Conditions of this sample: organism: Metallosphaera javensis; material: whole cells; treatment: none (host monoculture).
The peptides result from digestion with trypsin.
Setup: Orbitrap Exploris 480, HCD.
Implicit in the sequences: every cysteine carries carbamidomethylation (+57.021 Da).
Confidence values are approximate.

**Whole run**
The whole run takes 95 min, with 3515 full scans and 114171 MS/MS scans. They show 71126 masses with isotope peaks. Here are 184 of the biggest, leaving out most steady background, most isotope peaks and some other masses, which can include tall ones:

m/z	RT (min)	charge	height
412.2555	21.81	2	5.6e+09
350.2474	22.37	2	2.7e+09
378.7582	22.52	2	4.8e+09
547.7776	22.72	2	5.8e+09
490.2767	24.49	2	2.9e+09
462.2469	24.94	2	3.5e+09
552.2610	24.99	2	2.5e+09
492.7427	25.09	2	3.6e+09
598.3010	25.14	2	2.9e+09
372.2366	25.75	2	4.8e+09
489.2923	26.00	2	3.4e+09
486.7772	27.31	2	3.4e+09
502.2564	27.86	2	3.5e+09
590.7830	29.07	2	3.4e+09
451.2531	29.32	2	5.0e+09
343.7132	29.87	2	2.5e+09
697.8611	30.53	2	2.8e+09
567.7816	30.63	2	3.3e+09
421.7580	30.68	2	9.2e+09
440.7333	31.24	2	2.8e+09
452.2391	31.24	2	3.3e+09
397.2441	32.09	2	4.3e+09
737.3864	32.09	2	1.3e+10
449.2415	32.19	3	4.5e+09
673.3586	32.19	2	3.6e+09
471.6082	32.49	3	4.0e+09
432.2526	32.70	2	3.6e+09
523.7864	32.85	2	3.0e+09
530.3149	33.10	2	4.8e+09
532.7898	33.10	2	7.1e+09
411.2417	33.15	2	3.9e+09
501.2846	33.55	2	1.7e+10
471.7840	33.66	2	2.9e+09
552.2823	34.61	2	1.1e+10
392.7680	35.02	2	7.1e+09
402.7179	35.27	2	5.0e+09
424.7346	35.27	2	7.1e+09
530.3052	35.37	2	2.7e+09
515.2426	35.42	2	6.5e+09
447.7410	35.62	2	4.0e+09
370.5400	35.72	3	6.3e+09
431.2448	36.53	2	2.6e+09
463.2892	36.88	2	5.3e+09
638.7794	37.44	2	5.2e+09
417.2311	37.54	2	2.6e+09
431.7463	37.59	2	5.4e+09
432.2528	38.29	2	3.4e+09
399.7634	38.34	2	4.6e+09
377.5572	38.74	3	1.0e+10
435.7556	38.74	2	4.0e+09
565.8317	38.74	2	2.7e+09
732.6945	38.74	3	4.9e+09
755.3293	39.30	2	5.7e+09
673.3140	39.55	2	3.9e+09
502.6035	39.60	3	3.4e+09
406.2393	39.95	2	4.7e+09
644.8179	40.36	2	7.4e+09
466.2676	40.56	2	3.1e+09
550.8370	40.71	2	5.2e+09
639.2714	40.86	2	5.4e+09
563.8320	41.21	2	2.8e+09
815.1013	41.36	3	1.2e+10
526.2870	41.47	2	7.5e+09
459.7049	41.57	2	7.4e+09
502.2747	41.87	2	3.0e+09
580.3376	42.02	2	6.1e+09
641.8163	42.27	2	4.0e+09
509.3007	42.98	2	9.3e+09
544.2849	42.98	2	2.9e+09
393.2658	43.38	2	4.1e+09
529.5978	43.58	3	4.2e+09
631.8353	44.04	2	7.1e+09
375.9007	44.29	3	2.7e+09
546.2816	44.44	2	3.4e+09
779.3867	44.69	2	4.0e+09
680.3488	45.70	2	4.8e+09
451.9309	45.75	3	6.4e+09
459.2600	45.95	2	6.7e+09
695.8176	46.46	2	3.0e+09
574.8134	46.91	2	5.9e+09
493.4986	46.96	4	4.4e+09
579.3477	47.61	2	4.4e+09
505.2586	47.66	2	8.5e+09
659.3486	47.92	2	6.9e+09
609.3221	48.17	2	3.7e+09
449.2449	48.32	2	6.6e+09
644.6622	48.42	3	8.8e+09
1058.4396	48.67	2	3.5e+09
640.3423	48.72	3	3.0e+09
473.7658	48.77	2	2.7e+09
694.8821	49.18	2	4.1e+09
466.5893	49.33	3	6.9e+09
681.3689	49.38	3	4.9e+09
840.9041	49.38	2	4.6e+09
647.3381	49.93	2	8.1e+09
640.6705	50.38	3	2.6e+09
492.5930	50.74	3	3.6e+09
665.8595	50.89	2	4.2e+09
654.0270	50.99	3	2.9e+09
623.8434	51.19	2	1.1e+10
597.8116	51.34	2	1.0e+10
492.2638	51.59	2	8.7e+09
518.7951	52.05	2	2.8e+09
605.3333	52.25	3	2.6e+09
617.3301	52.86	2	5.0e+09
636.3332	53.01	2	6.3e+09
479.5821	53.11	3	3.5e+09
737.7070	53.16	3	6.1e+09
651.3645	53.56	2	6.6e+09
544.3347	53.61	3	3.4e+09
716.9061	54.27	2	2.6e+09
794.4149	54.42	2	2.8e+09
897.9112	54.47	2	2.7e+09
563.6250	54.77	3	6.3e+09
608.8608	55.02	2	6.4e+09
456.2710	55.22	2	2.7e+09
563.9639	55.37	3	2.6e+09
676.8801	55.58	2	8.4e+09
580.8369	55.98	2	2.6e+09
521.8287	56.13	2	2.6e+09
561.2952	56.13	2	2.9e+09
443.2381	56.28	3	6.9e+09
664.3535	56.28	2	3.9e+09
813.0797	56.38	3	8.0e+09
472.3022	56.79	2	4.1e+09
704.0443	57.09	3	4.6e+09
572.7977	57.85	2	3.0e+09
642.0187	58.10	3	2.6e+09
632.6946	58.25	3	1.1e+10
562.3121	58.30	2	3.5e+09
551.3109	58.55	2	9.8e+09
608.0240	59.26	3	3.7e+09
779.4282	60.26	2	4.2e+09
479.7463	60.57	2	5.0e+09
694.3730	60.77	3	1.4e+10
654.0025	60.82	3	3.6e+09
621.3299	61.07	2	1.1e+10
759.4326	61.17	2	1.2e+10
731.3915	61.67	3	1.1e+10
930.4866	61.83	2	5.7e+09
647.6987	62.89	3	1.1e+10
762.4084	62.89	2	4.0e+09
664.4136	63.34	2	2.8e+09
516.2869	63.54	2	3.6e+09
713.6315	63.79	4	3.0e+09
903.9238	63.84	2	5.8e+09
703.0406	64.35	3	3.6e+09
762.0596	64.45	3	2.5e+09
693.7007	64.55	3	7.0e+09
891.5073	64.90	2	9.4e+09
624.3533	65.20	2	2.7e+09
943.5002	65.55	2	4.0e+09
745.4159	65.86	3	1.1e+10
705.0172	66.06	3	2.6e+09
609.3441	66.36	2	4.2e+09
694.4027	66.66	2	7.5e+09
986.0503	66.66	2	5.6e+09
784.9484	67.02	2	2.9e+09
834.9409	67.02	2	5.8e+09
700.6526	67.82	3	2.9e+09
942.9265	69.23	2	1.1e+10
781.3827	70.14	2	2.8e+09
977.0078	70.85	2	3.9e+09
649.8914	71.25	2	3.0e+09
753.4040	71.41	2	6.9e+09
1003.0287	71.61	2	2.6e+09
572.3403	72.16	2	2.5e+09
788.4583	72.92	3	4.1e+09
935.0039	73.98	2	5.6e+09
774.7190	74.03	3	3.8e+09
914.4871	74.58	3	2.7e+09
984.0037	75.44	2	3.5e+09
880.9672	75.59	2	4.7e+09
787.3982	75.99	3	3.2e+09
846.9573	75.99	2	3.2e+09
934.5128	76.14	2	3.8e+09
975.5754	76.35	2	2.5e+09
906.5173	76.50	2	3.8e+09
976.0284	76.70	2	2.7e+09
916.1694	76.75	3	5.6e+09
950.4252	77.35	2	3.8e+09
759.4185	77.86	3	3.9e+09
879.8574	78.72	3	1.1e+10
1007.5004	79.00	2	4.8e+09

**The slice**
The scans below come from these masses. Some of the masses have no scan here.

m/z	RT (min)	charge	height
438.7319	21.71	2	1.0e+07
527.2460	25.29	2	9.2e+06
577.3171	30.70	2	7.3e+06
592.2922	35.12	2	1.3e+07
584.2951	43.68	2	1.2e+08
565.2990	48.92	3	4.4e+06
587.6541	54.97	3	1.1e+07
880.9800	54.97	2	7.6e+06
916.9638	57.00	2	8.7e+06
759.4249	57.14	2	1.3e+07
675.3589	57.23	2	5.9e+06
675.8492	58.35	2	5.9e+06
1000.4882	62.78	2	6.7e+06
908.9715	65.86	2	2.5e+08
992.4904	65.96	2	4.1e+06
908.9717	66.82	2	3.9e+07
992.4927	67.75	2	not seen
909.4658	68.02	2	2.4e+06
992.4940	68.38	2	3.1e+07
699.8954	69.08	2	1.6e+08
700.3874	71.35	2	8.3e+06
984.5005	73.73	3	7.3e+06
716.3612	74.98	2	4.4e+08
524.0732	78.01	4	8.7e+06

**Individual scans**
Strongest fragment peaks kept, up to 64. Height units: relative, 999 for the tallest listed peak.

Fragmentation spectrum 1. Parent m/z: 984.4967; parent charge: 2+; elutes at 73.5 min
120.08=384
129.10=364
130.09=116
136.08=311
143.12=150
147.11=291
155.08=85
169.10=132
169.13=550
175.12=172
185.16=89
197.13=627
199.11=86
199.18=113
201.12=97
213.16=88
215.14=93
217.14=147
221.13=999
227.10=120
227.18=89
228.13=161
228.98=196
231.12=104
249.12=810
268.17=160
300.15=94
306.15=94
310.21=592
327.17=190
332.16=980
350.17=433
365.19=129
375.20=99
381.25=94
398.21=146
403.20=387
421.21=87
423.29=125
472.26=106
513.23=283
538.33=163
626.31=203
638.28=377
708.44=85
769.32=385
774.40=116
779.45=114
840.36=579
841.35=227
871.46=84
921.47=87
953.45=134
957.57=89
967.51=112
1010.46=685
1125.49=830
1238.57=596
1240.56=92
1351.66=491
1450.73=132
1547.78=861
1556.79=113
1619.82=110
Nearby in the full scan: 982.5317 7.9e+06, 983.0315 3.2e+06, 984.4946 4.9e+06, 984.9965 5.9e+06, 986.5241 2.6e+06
Labelled peaks: 147.11 -> y1 +K; 365.19 -> y3 +SM; 638.28 -> y6 +GSE; 769.32 -> y7 +M; 840.36 -> y8 +A; 953.45 -> y9 +I; 1010.46 -> y10 +G; 1125.49 -> y11 +D; 1238.57 -> y12 +I; 1351.66 -> y13 +L; 1450.73 -> y14 +V; 1547.78 -> y15 +P; 774.40 -> y15++; 249.12 -> b2 +TF; 350.17 -> b3 +T; 421.21 -> b4 +A; 129.10 -> y1-H2O; 130.09 -> y1-NH3; 231.12 -> b2-H2O; 332.16 -> b3-H2O; 403.20 -> b4-H2O; 221.13 -> a2; 169.10 -> internal AP; 169.13 -> internal PV-CO; 185.16 -> internal VL-CO; 197.13 -> internal PV; 199.18 -> internal LI-CO; 213.16 -> internal VL; 227.18 -> internal LI; 268.17 -> internal APV; 310.21 -> internal PVL; 381.25 -> internal APVL; 423.29 -> internal PVLI; 538.33 -> internal PVLID; 120.08 -> immonium F
Call: TFTAPVLIDGIAMGSESMK
Confidence in the match: 0.99

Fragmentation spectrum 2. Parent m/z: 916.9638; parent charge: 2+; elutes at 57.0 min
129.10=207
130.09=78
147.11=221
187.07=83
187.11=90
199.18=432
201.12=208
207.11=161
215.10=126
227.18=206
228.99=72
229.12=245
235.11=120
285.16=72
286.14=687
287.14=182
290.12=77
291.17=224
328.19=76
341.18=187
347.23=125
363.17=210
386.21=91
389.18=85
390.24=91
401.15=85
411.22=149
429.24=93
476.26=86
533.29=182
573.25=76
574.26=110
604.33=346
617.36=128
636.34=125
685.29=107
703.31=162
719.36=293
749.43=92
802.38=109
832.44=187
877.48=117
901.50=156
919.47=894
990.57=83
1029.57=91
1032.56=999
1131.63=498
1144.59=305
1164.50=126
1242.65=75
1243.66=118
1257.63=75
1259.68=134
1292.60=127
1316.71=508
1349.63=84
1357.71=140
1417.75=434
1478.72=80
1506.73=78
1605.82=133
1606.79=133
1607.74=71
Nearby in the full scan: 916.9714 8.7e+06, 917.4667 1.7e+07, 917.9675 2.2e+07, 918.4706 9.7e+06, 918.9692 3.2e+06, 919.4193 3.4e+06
Labelled peaks: 147.11 -> y1 +K; 636.34 -> y6; 749.43 -> y7 +L; 877.48 -> y8 +Q; 990.57 -> y9 +I; 1606.79 -> y15; 227.18 -> b2 +II; 129.10 -> y1-H2O; 130.09 -> y1-NH3; 201.12 -> y2-NH3; 199.18 -> a2
Call: IIEGADDEIQLSAM[Oxidation]LAK
Confidence in the match: 0.90
Probable co-eluting peptide: SFQLNVDQGQVNLVGSK, charge 2, m/z 916.98; its peaks: 235.11 -> b2; 291.17 -> y3; 363.17 -> b3; 390.24 -> y4; 617.36 -> y6; 1029.57 -> y10; 1243.66 -> y12; 1357.71 -> y13

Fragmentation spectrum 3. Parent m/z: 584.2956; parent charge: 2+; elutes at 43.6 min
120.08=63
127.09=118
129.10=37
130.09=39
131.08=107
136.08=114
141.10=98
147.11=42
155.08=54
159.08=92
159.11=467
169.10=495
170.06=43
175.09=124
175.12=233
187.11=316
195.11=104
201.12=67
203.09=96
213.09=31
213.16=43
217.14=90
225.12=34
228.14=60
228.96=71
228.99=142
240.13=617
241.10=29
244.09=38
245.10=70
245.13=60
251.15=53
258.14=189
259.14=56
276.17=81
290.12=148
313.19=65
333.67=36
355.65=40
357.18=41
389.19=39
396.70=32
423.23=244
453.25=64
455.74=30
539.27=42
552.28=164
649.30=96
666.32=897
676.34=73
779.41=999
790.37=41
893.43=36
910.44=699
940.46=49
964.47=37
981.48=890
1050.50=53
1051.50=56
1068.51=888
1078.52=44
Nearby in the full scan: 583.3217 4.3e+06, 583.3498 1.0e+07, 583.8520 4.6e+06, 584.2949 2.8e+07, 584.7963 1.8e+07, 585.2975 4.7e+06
Labelled peaks: 175.12 -> y1 +R; 276.17 -> y2 +T; 423.23 -> y3 +F; 552.28 -> y4 +E; 666.32 -> y5 +N; 779.41 -> y6 +L; 910.44 -> y7 +M; 981.48 -> y8 +A; 1068.51 -> y9 +S; 187.11 -> b2 +VS; 258.14 -> b3 +A; 389.19 -> b4 +M; 259.14 -> y2-NH3; 649.30 -> y5-NH3; 893.43 -> y7-NH3; 1050.50 -> y9-H2O; 169.10 -> b2-H2O; 240.13 -> b3-H2O; 159.11 -> a2; 131.08 -> internal SA-CO; 159.08 -> internal SA; 175.09 -> internal AM-CO; 203.09 -> internal AM; 217.14 -> internal ML-CO; 244.09 -> internal NE; 245.13 -> internal ML; 290.12 -> internal SAM; 357.18 -> internal LNE; 120.08 -> immonium F; 1051.50 -> y9-H2O iso1
Call: VSAMLNEFTR
Confidence in the match: 0.99

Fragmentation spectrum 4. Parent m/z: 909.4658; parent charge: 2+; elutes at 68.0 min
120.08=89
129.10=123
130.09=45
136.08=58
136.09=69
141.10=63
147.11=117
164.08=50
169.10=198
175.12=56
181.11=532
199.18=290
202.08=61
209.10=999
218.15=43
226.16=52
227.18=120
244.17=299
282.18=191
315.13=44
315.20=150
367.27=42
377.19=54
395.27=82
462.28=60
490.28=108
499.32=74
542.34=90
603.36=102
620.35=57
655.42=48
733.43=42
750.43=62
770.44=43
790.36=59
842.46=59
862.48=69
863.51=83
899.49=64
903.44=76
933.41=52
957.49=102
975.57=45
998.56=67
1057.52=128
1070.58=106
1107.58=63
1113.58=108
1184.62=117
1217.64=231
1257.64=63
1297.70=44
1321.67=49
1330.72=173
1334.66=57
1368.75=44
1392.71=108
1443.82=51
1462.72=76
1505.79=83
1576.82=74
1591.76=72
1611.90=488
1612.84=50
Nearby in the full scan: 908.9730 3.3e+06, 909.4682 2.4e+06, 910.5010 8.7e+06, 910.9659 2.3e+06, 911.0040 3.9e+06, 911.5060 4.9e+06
Compared with scan 2, this peptide measures about 15.00 Da lighter. The peaks in common include scan 2's b2 and y1. Moved by the same mass: scan 2's y8 to 862.48, y9 to 975.57, y15 to 1591.76.
Labelled peaks: 147.11 -> y1 +K; 218.15 -> y2 +A; 462.28 -> y4 +ML; 620.35 -> y6 +SA; 733.43 -> y7 +L; 862.48 -> y8 +Q[Deamidated]; 975.57 -> y9 +I; 1334.66 -> y12 +DDE; 1462.72 -> y14 +GA; 1591.76 -> y15 +E; 227.18 -> b2 +II; 129.10 -> y1-H2O; 130.09 -> y1-NH3; 199.18 -> a2
Call: IIEGADDEIQ[Deamidated]LSAMLAK
Confidence in the match: 0.90

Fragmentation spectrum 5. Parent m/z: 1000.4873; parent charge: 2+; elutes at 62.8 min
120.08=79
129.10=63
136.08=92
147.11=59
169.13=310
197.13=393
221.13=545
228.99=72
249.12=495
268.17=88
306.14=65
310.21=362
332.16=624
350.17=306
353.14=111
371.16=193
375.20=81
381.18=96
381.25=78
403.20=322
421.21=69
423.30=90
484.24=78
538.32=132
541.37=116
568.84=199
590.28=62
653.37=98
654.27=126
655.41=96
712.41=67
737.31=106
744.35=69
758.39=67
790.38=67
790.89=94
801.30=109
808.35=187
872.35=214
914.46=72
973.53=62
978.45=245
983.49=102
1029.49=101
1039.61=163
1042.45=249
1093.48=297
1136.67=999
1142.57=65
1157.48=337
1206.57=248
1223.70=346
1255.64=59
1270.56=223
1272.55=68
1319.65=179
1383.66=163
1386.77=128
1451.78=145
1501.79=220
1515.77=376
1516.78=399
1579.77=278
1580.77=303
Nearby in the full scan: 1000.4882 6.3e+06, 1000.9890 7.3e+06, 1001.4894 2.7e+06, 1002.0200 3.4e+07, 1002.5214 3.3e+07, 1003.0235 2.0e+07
Compared with scan 1, the neutral mass is about 31.98 Da heavier. Shared peaks include scan 1's b2, b3, b4 and y1. Shifted by that mass: that scan's y7 to 801.30, y8 to 872.35, y10 to 1042.45, y11 to 1157.48, y12 to 1270.56.
Labelled peaks: 147.11 -> y1 +K; 381.18 -> y3 +SM[Oxidation]; 654.27 -> y6 +GSE; 801.30 -> y7 +M[Oxidation]; 872.35 -> y8 +A; 1042.45 -> y10 +GI; 1157.48 -> y11 +D; 1270.56 -> y12 +I; 1383.66 -> y13 +L; 1579.77 -> y15 +PV; 790.38 -> y15++; 249.12 -> b2 +TF; 350.17 -> b3 +T; 421.21 -> b4 +A; 129.10 -> y1-H2O; 590.28 -> y6-CH4SO; 737.31 -> y7-CH4SO; 808.35 -> y8-CH4SO; 978.45 -> y10-CH4SO; 1093.48 -> y11-CH4SO; 1206.57 -> y12-CH4SO; 1319.65 -> y13-CH4SO; 1515.77 -> y15-CH4SO; 758.39 -> y15-CH4SO++; 332.16 -> b3-H2O; 403.20 -> b4-H2O; 712.41 -> b7-H2O; 221.13 -> a2; 268.17 -> internal APV; 310.21 -> internal PVL; 381.25 -> internal APVL; 423.30 -> internal PVLI; 538.32 -> internal PVLID; 120.08 -> immonium F; 790.89 -> y15++ iso1; 1516.78 -> y15-CH4SO iso1; 1580.77 -> y15 iso1
Call: TFTAPVLIDGIAM[Oxidation]GSESM[Oxidation]K
Confidence in the match: 0.99

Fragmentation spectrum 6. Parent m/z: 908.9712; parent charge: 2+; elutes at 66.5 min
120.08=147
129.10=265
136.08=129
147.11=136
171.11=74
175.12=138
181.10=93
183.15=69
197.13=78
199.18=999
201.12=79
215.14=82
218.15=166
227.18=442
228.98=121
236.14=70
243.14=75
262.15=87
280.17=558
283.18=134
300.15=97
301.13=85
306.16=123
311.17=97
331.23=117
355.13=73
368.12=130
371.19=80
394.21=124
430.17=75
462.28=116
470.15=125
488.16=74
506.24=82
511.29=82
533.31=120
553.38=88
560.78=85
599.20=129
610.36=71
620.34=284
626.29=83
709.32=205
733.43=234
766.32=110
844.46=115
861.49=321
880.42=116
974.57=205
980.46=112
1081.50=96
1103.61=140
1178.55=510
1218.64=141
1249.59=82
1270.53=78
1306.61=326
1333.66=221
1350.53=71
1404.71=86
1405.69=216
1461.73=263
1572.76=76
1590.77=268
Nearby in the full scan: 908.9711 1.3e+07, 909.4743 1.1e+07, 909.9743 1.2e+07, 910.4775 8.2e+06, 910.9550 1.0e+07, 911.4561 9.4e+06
Against scan 4, the neutral mass is about 0.99 Da lighter. Recurring here: scan 4's b2, y1, y2, y4, y6 and y7. Shifted by that mass: scan 4's y8 to 861.49, y9 to 974.57, y12 to 1333.66, y14 to 1461.73, y15 to 1590.77.
Labelled peaks: 147.11 -> y1 +K; 218.15 -> y2 +A; 331.23 -> y3 +L; 462.28 -> y4 +M; 533.31 -> y5 +A; 620.34 -> y6 +S; 733.43 -> y7 +L; 861.49 -> y8 +Q; 974.57 -> y9 +I; 1103.61 -> y10 +E; 1218.64 -> y11 +D; 1333.66 -> y12 +D; 1404.71 -> y13 +A; 1461.73 -> y14 +G; 1590.77 -> y15 +E; 227.18 -> b2 +II; 129.10 -> y1-H2O; 201.12 -> y2-NH3; 844.46 -> y8-NH3; 1572.76 -> y15-H2O; 199.18 -> a2; 215.14 -> internal IE-CO; 243.14 -> internal IE; 300.15 -> internal IEG; 371.19 -> internal EIQ
Call: IIEGADDEIQLSAMLAK
Confidence in the match: 0.99

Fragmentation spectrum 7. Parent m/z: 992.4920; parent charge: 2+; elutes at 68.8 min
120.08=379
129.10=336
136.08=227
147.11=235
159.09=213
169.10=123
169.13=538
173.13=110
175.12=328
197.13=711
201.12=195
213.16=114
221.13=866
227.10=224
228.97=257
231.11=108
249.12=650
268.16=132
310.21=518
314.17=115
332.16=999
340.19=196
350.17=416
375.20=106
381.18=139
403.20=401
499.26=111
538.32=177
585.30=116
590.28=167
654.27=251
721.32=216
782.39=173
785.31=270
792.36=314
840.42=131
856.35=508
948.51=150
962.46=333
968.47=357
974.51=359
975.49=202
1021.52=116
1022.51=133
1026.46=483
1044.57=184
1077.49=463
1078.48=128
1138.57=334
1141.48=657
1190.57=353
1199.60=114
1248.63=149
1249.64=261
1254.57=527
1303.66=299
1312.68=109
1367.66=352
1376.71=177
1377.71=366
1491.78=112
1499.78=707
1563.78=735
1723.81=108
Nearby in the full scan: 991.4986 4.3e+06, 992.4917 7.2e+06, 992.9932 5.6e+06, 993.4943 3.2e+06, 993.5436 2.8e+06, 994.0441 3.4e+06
Against scan 5, the neutral mass is about 15.99 Da lighter. Recurring here: scan 5's b2, b3, y1, y3 and y6. Moved by the same mass: scan 5's y8 to 856.35, y10 to 1026.46, y11 to 1141.48, y12 to 1254.57, y13 to 1367.66.
Labelled peaks: 147.11 -> y1 +K; 381.18 -> y3 +SM[Oxidation]; 654.27 -> y6 +GSE; 856.35 -> y8 +AM; 1026.46 -> y10 +GI; 1141.48 -> y11 +D; 1254.57 -> y12 +I; 1367.66 -> y13 +L; 1563.78 -> y15 +PV; 782.39 -> y15++; 249.12 -> b2 +TF; 350.17 -> b3 +T; 129.10 -> y1-H2O; 590.28 -> y6-CH4SO; 721.32 -> y7-CH4SO; 792.36 -> y8-CH4SO; 962.46 -> y10-CH4SO; 1077.49 -> y11-CH4SO; 1190.57 -> y12-CH4SO; 1303.66 -> y13-CH4SO; 1499.78 -> y15-CH4SO; 231.11 -> b2-H2O; 332.16 -> b3-H2O; 403.20 -> b4-H2O; 221.13 -> a2; 169.10 -> internal AP; 169.13 -> internal PV-CO; 197.13 -> internal PV; 213.16 -> internal VL; 268.16 -> internal APV; 310.21 -> internal PVL; 538.32 -> internal PVLID; 120.08 -> immonium F
Call: TFTAPVLIDGIAMGSESM[Oxidation]K
Confidence in the match: 0.99

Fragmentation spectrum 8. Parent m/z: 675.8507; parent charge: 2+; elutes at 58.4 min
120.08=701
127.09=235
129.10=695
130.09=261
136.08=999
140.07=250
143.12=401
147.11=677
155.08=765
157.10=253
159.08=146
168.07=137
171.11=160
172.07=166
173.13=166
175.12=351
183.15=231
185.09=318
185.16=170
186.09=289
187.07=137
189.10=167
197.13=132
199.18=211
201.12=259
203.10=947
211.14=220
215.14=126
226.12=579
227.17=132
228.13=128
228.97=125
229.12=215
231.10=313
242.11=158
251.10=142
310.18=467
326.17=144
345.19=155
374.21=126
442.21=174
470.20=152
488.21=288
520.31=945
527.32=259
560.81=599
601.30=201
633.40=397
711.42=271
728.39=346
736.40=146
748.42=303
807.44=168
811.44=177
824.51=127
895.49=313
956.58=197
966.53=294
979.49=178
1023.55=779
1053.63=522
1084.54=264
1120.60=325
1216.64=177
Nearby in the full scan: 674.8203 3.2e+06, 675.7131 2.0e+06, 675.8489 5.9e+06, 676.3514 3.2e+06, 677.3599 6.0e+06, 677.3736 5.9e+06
Labelled peaks: 147.11 -> y1 +K; 310.18 -> y2 +Y; 520.31 -> y4 +PL; 633.40 -> y5 +L; 748.42 -> y6 +N[Deamidated]; 895.49 -> y7 +F; 966.53 -> y8 +A; 1023.55 -> y9 +G; 1120.60 -> y10 +P; 560.81 -> y10++; 231.10 -> b2 +TE; 129.10 -> y1-H2O; 130.09 -> y1-NH3; 203.10 -> a2; 127.09 -> internal PG-CO; 155.08 -> internal PG; 183.15 -> internal LP-CO; 201.12 -> internal N[Deamidated]L-CO; 211.14 -> internal LP; 226.12 -> internal PGA; 229.12 -> internal N[Deamidated]L; 326.17 -> internal N[Deamidated]LP; 374.21 -> internal PLY; 488.21 -> internal PGAFN[Deamidated]; 601.30 -> internal PGAFN[Deamidated]L; 120.08 -> immonium F; 136.08 -> immonium Y
Call: TEPGAFN[Deamidated]LPLYK
Confidence in the match: 0.99

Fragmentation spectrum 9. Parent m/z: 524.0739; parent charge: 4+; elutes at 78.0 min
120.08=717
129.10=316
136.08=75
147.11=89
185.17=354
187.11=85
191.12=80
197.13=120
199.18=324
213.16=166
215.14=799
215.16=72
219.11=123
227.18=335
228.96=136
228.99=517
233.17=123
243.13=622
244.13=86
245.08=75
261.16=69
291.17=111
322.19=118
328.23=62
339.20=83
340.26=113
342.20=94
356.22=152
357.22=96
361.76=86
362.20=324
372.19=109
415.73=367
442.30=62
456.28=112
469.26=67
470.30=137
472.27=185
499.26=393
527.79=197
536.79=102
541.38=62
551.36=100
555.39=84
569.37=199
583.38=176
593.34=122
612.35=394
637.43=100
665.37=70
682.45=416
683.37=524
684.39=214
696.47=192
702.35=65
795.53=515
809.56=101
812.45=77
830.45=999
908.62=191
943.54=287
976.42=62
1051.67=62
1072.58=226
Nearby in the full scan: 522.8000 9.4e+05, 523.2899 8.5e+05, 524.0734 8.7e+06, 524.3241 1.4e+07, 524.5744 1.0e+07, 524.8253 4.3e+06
Labelled peaks: 147.11 -> y1 +K; 291.17 -> y3 +GS; 362.20 -> y4 +A; 499.26 -> y5 +H; 612.35 -> y6 +L; 342.20 -> y7++ +A; 830.45 -> y8 +F; 415.73 -> y8++; 943.54 -> y9 +I; 472.27 -> y9++; 1072.58 -> y10 +E; 536.79 -> y10++; 593.34 -> y11++ +L; 213.16 -> b2 +VL; 456.28 -> b4 +DK; 569.37 -> b5 +L; 682.45 -> b6 +L; 795.53 -> b7 +I; 908.62 -> b8 +L; 129.10 -> y1-H2O; 665.37 -> y7-H2O; 812.45 -> y8-H2O; 527.79 -> y10-H2O++; 551.36 -> b5-H2O; 185.17 -> a2; 541.38 -> a5; 191.12 -> internal FA-CO; 199.18 -> internal LL-CO; 215.14 -> internal LE-CO; 219.11 -> internal FA; 227.18 -> internal LL; 233.17 -> internal IF-CO; 243.13 -> internal LE; 261.16 -> internal IF; 322.19 -> internal ALH; 340.26 -> internal LLI; 356.22 -> internal LLE; 357.22 -> internal LDK; 469.26 -> internal FALH; 470.30 -> internal LDKL; 120.08 -> immonium F
Call: VLDKLLILLEIFALHAGSK
Confidence in the match: 0.95

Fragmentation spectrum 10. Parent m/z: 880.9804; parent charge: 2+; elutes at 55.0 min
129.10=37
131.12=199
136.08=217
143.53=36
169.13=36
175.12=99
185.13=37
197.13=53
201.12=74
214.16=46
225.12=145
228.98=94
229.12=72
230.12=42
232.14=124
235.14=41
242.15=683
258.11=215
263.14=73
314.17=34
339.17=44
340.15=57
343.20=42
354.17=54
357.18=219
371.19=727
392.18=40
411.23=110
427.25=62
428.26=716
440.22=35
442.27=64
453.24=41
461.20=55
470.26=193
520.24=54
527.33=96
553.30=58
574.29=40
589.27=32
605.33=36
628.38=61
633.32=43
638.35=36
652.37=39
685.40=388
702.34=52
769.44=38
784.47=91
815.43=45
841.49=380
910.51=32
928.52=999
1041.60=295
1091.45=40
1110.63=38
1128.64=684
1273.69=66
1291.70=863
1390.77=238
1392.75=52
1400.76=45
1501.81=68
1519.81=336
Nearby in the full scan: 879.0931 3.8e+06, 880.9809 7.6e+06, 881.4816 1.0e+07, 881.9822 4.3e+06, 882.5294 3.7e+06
Labelled peaks: 175.12 -> y1 +R; 232.14 -> y2 +G; 428.26 -> y4 +PV; 527.33 -> y5 +V; 628.38 -> y6 +T; 685.40 -> y7 +G; 784.47 -> y8 +V; 841.49 -> y9 +G; 928.52 -> y10 +S; 1041.60 -> y11 +I; 1128.64 -> y12 +S; 1291.70 -> y13 +Y; 1390.77 -> y14 +V; 1519.81 -> y15 +E; 242.15 -> b2 +IQ; 371.19 -> b3 +E; 470.26 -> b4 +V; 633.32 -> b5 +Y; 411.23 -> y4-NH3; 910.51 -> y10-H2O; 1110.63 -> y12-H2O; 1273.69 -> y13-H2O; 1501.81 -> y15-H2O; 225.12 -> b2-NH3; 354.17 -> b3-NH3; 453.24 -> b4-NH3; 815.43 -> b7-H2O; 214.16 -> a2; 343.20 -> a3; 442.27 -> a4; 605.33 -> a5; 169.13 -> internal VP-CO; 197.13 -> internal VP; 201.12 -> internal SI; 229.12 -> internal EV; 230.12 -> internal QE-CO; 235.14 -> internal VY-CO; 258.11 -> internal QE; 263.14 -> internal VY; 339.17 -> internal QEV-H2O; 357.18 -> internal QEV; 392.18 -> internal EVY; 520.24 -> internal QEVY; 136.08 -> immonium Y
Call: IQEVYSISGVGTVPVGR
Confidence in the match: 0.99

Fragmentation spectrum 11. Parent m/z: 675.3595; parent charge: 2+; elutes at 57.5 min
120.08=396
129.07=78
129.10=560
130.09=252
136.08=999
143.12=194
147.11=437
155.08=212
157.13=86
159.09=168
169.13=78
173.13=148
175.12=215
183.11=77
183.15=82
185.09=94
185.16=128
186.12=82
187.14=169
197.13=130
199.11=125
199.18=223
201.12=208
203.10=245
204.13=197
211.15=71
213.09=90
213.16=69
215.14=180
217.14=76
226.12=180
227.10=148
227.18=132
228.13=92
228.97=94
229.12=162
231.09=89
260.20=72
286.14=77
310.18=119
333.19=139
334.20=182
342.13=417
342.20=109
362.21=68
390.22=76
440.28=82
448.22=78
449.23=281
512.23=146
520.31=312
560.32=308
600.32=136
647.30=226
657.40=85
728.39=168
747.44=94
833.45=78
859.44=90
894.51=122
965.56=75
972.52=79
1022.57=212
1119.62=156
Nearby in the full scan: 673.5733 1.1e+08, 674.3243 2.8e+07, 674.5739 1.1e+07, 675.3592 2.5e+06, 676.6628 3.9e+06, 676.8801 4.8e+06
Against scan 8, this peptide measures about 0.98 Da lighter. Recurring here: that scan's b2, y1, y2 and y4. Shifted by that mass: that scan's y6 to 747.44, y7 to 894.51, y8 to 965.56, y9 to 1022.57, y10 to 1119.62.
Labelled peaks: 147.11 -> y1 +K; 310.18 -> y2 +Y; 520.31 -> y4 +PL; 747.44 -> y6 +NL; 894.51 -> y7 +F; 965.56 -> y8 +A; 1022.57 -> y9 +G; 1119.62 -> y10 +P; 560.32 -> y10++; 231.09 -> b2 +TE; 129.10 -> y1-H2O; 130.09 -> y1-NH3; 213.09 -> b2-H2O; 203.10 -> a2; 226.12 -> internal PGA; 600.32 -> internal PGAFNL; 120.08 -> immonium F; 136.08 -> immonium Y
Call: TEPGAFNLPLYK
Confidence in the match: 0.99

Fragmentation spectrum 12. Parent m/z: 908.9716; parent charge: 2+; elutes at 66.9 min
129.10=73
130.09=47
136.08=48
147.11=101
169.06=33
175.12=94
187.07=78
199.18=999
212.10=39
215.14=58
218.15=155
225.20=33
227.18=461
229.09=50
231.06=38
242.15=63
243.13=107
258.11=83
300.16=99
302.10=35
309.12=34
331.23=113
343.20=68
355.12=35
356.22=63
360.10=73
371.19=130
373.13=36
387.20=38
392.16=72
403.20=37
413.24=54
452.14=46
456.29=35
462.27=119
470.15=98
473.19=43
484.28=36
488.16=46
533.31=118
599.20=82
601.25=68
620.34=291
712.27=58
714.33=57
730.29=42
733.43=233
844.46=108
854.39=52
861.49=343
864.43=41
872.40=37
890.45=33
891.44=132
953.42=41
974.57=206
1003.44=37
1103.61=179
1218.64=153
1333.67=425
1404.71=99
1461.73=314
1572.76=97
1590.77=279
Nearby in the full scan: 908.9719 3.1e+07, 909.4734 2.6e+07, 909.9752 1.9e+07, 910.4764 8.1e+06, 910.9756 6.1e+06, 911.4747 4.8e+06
Same precursor as scan 6 and at about the same time. The peaks in common include that scan's y8, y9, y10, y11, y12, y13, y14 and y15.
Labelled peaks: 147.11 -> y1 +K; 218.15 -> y2 +A; 331.23 -> y3 +L; 462.27 -> y4 +M; 533.31 -> y5 +A; 620.34 -> y6 +S; 733.43 -> y7 +L; 861.49 -> y8 +Q; 974.57 -> y9 +I; 1103.61 -> y10 +E; 1218.64 -> y11 +D; 1333.67 -> y12 +D; 1404.71 -> y13 +A; 1461.73 -> y14 +G; 1590.77 -> y15 +E; 227.18 -> b2 +II; 356.22 -> b3 +E; 413.24 -> b4 +G; 484.28 -> b5 +A; 714.33 -> b7 +DD; 129.10 -> y1-H2O; 130.09 -> y1-NH3; 844.46 -> y8-NH3; 1572.76 -> y15-H2O; 199.18 -> a2; 169.06 -> internal EG-H2O; 187.07 -> internal EG; 215.14 -> internal IE-CO; 231.06 -> internal DD; 242.15 -> internal IQ; 243.13 -> internal IE; 258.11 -> internal EGA; 300.16 -> internal IEG; 302.10 -> internal ADD; 360.10 -> internal DDE; 371.19 -> internal EIQ; 373.13 -> internal EGAD; 403.20 -> internal LSAM; 473.19 -> internal DDEI
Call: IIEGADDEIQLSAMLAK
Confidence in the match: 0.99

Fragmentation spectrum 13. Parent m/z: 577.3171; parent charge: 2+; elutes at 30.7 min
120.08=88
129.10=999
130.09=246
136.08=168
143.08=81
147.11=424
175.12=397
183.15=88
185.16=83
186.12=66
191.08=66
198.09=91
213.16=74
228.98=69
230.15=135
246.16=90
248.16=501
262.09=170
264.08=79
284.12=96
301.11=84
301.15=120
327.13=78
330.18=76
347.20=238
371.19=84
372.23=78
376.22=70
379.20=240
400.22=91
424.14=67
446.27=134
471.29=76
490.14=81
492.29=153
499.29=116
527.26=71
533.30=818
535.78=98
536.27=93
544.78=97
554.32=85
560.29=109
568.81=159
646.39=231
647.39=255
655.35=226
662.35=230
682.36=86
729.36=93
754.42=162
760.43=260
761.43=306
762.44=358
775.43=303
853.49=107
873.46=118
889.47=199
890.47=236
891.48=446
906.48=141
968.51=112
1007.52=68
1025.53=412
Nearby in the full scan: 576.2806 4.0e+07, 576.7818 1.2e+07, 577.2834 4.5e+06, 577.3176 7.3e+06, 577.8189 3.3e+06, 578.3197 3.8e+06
Labelled peaks: 147.11 -> y1 +K; 248.16 -> y2 +T; 379.20 -> y3 +M; 492.29 -> y4 +L; 655.35 -> y5 +Y; 754.42 -> y6 +V; 853.49 -> y7 +V; 968.51 -> y8 +D; 1025.53 -> y9 +G; 186.12 -> b2 +KG; 301.15 -> b3 +D; 400.22 -> b4 +V; 499.29 -> b5 +V; 662.35 -> b6 +Y; 775.43 -> b7 +L; 906.48 -> b8 +M; 1007.52 -> b9 +T; 129.10 -> y1-H2O; 130.09 -> y1-NH3; 230.15 -> y2-H2O; 284.12 -> b3-NH3; 372.23 -> a4; 471.29 -> a5; 568.81 -> precursor-NH3++; 371.19 -> internal GDVV; 376.22 -> internal VYL; 136.08 -> immonium Y
Call: KGDVVYLMTK
Confidence in the match: 0.99
Probable co-eluting peptide: GGM[Oxidation]ENISVTAR, charge 2, m/z 575.78; its peaks: 175.12 -> y1; 246.16 -> y2; 262.09 -> b3; 347.20 -> y3; 446.27 -> y4; 533.30 -> y5; 646.39 -> y6; 760.43 -> y7; 889.47 -> y8

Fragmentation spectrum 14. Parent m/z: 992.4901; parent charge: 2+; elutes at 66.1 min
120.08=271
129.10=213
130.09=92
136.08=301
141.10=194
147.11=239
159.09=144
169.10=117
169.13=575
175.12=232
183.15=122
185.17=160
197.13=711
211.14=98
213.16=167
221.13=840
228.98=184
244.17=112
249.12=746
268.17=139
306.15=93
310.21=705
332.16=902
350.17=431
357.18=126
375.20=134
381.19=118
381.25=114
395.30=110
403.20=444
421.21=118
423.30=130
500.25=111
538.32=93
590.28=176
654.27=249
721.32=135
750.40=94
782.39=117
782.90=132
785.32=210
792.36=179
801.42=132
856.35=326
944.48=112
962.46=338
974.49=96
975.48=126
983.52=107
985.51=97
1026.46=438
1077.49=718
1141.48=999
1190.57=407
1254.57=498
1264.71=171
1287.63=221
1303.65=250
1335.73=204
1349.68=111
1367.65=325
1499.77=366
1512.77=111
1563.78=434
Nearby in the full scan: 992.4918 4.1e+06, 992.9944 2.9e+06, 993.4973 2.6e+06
Same precursor as scan 7, but 3 min earlier. The peaks in common include scan 7's y6, y8, y10, y11, y12, y13, y15 and y15++.
Labelled peaks: 147.11 -> y1 +K; 654.27 -> y6; 785.32 -> y7 +M; 856.35 -> y8 +A; 1026.46 -> y10 +GI; 1141.48 -> y11 +D; 1254.57 -> y12 +I; 1367.65 -> y13 +L; 1563.78 -> y15 +PV; 782.39 -> y15++; 249.12 -> b2 +TF; 350.17 -> b3 +T; 421.21 -> b4 +A; 129.10 -> y1-H2O; 130.09 -> y1-NH3; 590.28 -> y6-CH4SO; 721.32 -> y7-CH4SO; 792.36 -> y8-CH4SO; 962.46 -> y10-CH4SO; 1077.49 -> y11-CH4SO; 1190.57 -> y12-CH4SO; 1303.65 -> y13-CH4SO; 1499.77 -> y15-CH4SO; 750.40 -> y15-CH4SO++; 332.16 -> b3-H2O; 403.20 -> b4-H2O; 500.25 -> b5-H2O; 221.13 -> a2; 141.10 -> internal AP-CO; 169.10 -> internal AP; 169.13 -> internal PV-CO; 185.17 -> internal VL-CO; 197.13 -> internal PV; 213.16 -> internal VL; 268.17 -> internal APV; 310.21 -> internal PVL; 357.18 -> internal DGIA; 381.25 -> internal APVL; 423.30 -> internal PVLI; 538.32 -> internal PVLID; 120.08 -> immonium F; 782.90 -> y15++ iso1
Call: TFTAPVLIDGIAMGSESM[Oxidation]K
Confidence in the match: 0.95

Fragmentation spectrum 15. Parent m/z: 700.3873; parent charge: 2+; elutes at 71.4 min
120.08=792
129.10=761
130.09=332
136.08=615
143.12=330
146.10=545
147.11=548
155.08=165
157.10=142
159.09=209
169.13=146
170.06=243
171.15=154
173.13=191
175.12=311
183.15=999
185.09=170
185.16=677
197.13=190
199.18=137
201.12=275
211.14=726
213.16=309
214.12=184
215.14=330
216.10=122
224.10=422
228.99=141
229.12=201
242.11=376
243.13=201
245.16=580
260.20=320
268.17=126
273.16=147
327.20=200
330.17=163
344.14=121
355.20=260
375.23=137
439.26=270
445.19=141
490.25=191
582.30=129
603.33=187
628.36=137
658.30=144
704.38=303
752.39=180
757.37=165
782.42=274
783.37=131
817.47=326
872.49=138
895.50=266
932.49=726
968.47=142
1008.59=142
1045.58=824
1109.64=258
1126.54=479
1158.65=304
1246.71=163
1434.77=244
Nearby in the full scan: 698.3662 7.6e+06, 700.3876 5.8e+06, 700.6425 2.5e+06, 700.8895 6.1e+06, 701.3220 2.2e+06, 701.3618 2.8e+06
Labelled peaks: 147.11 -> y1 +K; 260.20 -> y2 +I; 375.23 -> y3 +D; 490.25 -> y4 +N[Deamidated]; 603.33 -> y5 +L; 704.38 -> y6 +T; 817.47 -> y7 +L; 932.49 -> y8 +D; 1045.58 -> y9 +L; 1158.65 -> y10 +L; 628.36 -> y11++ +P; 242.11 -> b3 +GSP; 355.20 -> b4 +L; 129.10 -> y1-H2O; 130.09 -> y1-NH3; 224.10 -> b3-H2O; 214.12 -> a3; 327.20 -> a4; 344.14 -> internal LN[Deamidated]D; 439.26 -> internal PLLD; 445.19 -> internal TLN[Deamidated]D
Call: GSPLLDLTLN[Deamidated]DIK
Confidence in the match: 0.99

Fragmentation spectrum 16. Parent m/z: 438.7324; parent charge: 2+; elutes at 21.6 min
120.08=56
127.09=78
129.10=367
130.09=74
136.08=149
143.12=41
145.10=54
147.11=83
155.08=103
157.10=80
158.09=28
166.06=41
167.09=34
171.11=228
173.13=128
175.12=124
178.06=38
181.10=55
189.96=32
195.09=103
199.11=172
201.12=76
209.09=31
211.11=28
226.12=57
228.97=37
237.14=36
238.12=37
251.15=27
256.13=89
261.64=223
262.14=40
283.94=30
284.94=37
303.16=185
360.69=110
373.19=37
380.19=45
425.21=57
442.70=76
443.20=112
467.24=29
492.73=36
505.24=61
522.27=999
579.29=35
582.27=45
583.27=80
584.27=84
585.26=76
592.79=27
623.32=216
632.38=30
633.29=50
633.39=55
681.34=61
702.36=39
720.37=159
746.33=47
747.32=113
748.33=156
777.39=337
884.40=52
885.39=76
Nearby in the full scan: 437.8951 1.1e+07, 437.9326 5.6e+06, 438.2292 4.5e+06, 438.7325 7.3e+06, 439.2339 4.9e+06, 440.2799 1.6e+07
Labelled peaks: 175.12 -> y1 +R; 425.21 -> y3 +YS; 522.27 -> y4 +P; 261.64 -> y4++; 623.32 -> y5 +T; 720.37 -> y6 +P; 360.69 -> y6++; 777.39 -> y7 +G; 157.10 -> b2 +VG; 158.09 -> y1-NH3; 505.24 -> y4-NH3; 303.16 -> y5-H2O++; 380.19 -> y7-H2O++; 129.10 -> a2; 127.09 -> internal GP-CO; 155.08 -> internal GP; 171.11 -> internal PT-CO; 181.10 -> internal PT-H2O; 199.11 -> internal PT; 256.13 -> internal GPT; 136.08 -> immonium Y
Call: VGPTPYSR
Confidence in the match: 0.99

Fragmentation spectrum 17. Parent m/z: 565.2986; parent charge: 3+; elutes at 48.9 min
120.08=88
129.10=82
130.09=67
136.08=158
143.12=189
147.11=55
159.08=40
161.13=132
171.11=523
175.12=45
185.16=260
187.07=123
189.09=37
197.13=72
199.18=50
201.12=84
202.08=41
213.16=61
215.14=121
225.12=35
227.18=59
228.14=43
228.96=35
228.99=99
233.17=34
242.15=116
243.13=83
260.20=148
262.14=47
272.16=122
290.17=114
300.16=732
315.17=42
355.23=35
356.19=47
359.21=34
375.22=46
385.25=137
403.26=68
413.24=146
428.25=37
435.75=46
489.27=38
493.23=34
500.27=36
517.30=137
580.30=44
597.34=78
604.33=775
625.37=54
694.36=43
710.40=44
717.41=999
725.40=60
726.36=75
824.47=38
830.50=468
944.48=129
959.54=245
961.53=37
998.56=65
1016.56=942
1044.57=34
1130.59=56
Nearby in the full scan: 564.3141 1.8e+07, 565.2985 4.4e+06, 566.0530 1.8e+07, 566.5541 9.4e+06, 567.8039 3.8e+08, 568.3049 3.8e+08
Labelled peaks: -
Call: no confident match

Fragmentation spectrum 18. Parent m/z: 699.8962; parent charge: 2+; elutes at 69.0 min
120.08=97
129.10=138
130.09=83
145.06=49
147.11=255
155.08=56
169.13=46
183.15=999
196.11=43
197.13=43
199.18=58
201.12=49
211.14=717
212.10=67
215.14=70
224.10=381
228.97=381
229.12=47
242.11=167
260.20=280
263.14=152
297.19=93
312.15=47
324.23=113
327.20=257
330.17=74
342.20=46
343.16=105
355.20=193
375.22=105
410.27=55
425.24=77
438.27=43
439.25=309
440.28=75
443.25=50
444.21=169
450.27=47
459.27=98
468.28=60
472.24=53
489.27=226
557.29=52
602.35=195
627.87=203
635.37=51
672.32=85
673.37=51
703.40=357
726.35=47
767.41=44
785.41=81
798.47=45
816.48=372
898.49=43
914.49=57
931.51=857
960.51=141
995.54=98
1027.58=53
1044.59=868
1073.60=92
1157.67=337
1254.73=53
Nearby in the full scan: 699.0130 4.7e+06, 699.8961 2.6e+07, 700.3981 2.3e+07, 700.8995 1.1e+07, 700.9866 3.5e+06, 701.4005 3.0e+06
Compared with scan 15, this peptide measures about 0.98 Da lighter. Recurring here: scan 15's b3, b4, y1, y2 and y3. Shifted by that mass: scan 15's y4 to 489.27, y5 to 602.35, y6 to 703.40, y7 to 816.48, y8 to 931.51.
Labelled peaks: 147.11 -> y1 +K; 260.20 -> y2 +I; 375.22 -> y3 +D; 489.27 -> y4 +N; 602.35 -> y5 +L; 703.40 -> y6 +T; 816.48 -> y7 +L; 931.51 -> y8 +D; 1044.59 -> y9 +L; 1157.67 -> y10 +L; 1254.73 -> y11 +P; 627.87 -> y11++; 145.06 -> b2 +GS; 242.11 -> b3 +P; 355.20 -> b4 +L; 468.28 -> b5 +L; 129.10 -> y1-H2O; 130.09 -> y1-NH3; 472.24 -> y4-NH3; 798.47 -> y7-H2O; 914.49 -> y8-NH3; 1027.58 -> y9-NH3; 224.10 -> b3-H2O; 450.27 -> b5-H2O; 327.20 -> a4; 183.15 -> internal PL-CO; 197.13 -> internal LT-H2O; 201.12 -> internal LD-CO; 211.14 -> internal PL; 215.14 -> internal LT; 229.12 -> internal LD; 312.15 -> internal DLT-H2O; 324.23 -> internal PLL; 330.17 -> internal DLT; 342.20 -> internal LLD; 343.16 -> internal LND; 439.25 -> internal PLLD; 443.25 -> internal LDLT; 444.21 -> internal TLND
Call: GSPLLDLTLNDIK
Confidence in the match: 0.99

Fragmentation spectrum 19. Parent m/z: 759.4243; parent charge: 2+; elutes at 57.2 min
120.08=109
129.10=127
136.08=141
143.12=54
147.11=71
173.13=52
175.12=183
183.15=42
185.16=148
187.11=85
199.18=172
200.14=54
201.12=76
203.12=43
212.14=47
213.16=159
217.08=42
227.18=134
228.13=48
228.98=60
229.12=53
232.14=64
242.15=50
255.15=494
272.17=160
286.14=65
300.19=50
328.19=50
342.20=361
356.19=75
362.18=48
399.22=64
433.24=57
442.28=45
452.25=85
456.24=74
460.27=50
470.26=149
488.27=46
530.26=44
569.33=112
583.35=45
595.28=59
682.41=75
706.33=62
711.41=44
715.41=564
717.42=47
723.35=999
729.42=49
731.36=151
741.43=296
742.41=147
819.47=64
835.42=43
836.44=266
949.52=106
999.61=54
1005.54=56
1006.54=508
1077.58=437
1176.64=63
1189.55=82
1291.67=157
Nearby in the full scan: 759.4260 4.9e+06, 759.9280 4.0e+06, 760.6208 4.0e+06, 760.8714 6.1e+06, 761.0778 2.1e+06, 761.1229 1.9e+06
Labelled peaks: -
Call: unknown

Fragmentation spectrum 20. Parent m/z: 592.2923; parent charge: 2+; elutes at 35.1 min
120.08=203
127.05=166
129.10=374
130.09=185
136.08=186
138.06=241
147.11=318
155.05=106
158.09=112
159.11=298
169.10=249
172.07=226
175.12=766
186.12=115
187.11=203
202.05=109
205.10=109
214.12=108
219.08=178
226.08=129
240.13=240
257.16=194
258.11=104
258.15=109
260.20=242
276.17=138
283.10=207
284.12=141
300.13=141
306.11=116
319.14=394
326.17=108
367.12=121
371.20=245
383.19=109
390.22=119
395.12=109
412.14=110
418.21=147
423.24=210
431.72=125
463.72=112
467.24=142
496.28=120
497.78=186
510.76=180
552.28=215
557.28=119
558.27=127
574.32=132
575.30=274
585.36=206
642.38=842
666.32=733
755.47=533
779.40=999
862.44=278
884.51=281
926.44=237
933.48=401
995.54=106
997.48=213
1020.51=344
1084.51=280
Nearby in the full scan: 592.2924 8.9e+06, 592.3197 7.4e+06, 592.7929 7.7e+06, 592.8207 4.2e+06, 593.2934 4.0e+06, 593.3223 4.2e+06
Against scan 3, this peptide measures about 15.99 Da heavier. The peaks in common include scan 3's b2, b3, y1, y2, y3, y4, y5 and y6. Moved by the same mass: scan 3's y7 to 926.44, y8 to 997.48, y9 to 1084.51.
Labelled peaks: 175.12 -> y1 +R; 276.17 -> y2 +T; 423.24 -> y3 +F; 552.28 -> y4 +E; 666.32 -> y5 +N; 779.40 -> y6 +L; 926.44 -> y7 +M[Oxidation]; 463.72 -> y7++; 997.48 -> y8 +A; 1084.51 -> y9 +S; 187.11 -> b2 +VS; 258.15 -> b3 +A; 158.09 -> y1-NH3; 862.44 -> y7-CH4SO; 431.72 -> y7-CH4SO++; 933.48 -> y8-CH4SO; 1020.51 -> y9-CH4SO; 169.10 -> b2-H2O; 240.13 -> b3-H2O; 159.11 -> a2; 306.11 -> internal SAM[Oxidation]; 120.08 -> immonium F
Call: VSAM[Oxidation]LNEFTR
Confidence in the match: 0.99

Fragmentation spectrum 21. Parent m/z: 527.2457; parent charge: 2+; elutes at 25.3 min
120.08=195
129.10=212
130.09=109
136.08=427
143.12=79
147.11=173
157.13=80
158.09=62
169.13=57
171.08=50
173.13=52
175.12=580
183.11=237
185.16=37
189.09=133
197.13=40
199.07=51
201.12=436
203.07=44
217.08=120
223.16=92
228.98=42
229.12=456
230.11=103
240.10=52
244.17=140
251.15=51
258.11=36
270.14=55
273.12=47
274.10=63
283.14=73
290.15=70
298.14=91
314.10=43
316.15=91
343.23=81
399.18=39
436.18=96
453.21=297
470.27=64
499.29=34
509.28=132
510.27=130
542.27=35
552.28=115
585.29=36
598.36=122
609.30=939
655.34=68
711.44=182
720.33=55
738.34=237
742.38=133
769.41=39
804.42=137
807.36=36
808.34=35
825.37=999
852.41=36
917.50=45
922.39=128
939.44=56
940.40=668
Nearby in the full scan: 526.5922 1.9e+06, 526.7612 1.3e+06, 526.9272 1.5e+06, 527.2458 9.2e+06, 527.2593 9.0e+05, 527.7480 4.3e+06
Labelled peaks: 175.12 -> y1 +R; 290.15 -> y2 +D; 453.21 -> y3 +Y; 552.28 -> y4 +V; 609.30 -> y5 +G; 738.34 -> y6 +E; 825.37 -> y7 +S; 940.40 -> y8 +D; 229.12 -> b2 +LD; 316.15 -> b3 +S; 158.09 -> y1-NH3; 273.12 -> y2-NH3; 436.18 -> y3-NH3; 720.33 -> y6-H2O; 807.36 -> y7-H2O; 922.39 -> y8-H2O; 298.14 -> b3-H2O; 201.12 -> a2; 189.09 -> internal SE-CO; 199.07 -> internal SE-H2O; 203.07 -> internal DS; 217.08 -> internal SE; 274.10 -> internal SEG; 136.08 -> immonium Y
Call: LDSEGVYDR
Confidence in the match: 0.99

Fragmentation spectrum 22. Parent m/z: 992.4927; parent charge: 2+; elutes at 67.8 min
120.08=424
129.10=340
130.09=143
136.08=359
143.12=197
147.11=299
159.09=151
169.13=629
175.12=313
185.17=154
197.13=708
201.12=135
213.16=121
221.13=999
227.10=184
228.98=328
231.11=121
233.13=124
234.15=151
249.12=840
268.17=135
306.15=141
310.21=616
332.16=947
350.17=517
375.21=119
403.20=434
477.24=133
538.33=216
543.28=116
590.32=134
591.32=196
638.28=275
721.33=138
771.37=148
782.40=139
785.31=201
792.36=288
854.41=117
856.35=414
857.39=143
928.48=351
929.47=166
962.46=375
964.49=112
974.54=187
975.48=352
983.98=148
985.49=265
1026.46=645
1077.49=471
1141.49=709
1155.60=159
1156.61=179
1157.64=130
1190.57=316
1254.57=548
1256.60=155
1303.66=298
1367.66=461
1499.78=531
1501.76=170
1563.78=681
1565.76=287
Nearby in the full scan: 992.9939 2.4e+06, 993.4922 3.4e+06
The same precursor as scan 7. A modification may sit on another residue here, which would move the fragments between the two sites. The peaks in common include scan 7's y1, y8, y10, y11, y12, y13, y15 and y15++.
Labelled peaks: 147.11 -> y1 +K; 638.28 -> y6; 785.31 -> y7 +M[Oxidation]; 856.35 -> y8 +A; 1026.46 -> y10 +GI; 1141.49 -> y11 +D; 1254.57 -> y12 +I; 1367.66 -> y13 +L; 1563.78 -> y15 +PV; 782.40 -> y15++; 249.12 -> b2 +TF; 350.17 -> b3 +T; 129.10 -> y1-H2O; 130.09 -> y1-NH3; 792.36 -> y8-CH4SO; 962.46 -> y10-CH4SO; 1077.49 -> y11-CH4SO; 1190.57 -> y12-CH4SO; 1303.66 -> y13-CH4SO; 1499.78 -> y15-CH4SO; 231.11 -> b2-H2O; 332.16 -> b3-H2O; 403.20 -> b4-H2O; 221.13 -> a2; 983.98 -> precursor-NH3++; 169.13 -> internal PV-CO; 185.17 -> internal VL-CO; 197.13 -> internal PV; 213.16 -> internal VL; 268.17 -> internal APV; 310.21 -> internal PVL; 538.33 -> internal PVLID; 120.08 -> immonium F
Call: TFTAPVLIDGIAM[Oxidation]GSESMK
Confidence in the match: 0.95

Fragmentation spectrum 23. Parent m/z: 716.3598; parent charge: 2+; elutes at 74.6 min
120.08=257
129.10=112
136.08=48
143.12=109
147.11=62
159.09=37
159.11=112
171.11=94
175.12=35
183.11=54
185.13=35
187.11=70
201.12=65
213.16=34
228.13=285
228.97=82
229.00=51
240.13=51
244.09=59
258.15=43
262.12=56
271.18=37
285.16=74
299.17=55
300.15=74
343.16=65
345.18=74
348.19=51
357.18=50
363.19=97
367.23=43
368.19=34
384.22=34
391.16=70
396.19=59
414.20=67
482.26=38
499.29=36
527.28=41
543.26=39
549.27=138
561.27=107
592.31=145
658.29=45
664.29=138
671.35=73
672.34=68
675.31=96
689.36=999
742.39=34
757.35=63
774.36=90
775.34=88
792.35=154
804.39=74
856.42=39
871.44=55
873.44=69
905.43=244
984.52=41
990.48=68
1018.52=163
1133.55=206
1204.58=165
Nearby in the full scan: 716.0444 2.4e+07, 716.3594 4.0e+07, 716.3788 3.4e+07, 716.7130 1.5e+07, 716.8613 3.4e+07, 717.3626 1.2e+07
Labelled peaks: 147.11 -> y1 +K; 363.19 -> y3 +SE; 549.27 -> y4 +W; 664.29 -> y5 +D; 792.35 -> y6 +Q; 905.43 -> y7 +L; 1018.52 -> y8 +L; 1133.55 -> y9 +D; 1204.58 -> y10 +A; 228.13 -> b3 +GGL; 299.17 -> b4 +A; 414.20 -> b5 +D; 527.28 -> b6 +L; 129.10 -> y1-H2O; 258.15 -> y2-H2O; 345.18 -> y3-H2O; 396.19 -> b5-H2O; 271.18 -> a4; 499.29 -> a6; 300.15 -> internal LAD; 357.18 -> internal LQD; 543.26 -> internal LQDW; 159.09 -> immonium W
Call: GGLADLLQDWSEK
Confidence in the match: 0.99

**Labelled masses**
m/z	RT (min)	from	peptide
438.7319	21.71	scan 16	VGPTPYSR
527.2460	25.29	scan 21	LDSEGVYDR
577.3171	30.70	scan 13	KGDVVYLMTK
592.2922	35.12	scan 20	VSAM[Oxidation]LNEFTR
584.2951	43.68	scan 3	VSAMLNEFTR
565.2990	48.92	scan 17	unassigned
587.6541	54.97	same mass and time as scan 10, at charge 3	IQEVYSISGVGTVPVGR
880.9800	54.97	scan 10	IQEVYSISGVGTVPVGR
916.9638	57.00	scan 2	IIEGADDEIQLSAM[Oxidation]LAK
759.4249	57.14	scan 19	unassigned
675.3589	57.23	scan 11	TEPGAFNLPLYK
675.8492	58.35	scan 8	TEPGAFN[Deamidated]LPLYK
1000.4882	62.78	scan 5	TFTAPVLIDGIAM[Oxidation]GSESM[Oxidation]K
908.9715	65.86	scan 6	IIEGADDEIQLSAMLAK
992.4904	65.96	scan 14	TFTAPVLIDGIAMGSESM[Oxidation]K
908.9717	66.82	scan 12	IIEGADDEIQLSAMLAK
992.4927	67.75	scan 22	TFTAPVLIDGIAM[Oxidation]GSESMK
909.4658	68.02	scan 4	IIEGADDEIQ[Deamidated]LSAMLAK
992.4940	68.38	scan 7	TFTAPVLIDGIAMGSESM[Oxidation]K
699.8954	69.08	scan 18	GSPLLDLTLNDIK
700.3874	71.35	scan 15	GSPLLDLTLN[Deamidated]DIK
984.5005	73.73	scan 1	TFTAPVLIDGIAMGSESMK
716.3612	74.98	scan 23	GGLADLLQDWSEK
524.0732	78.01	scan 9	VLDKLLILLEIFALHAGSK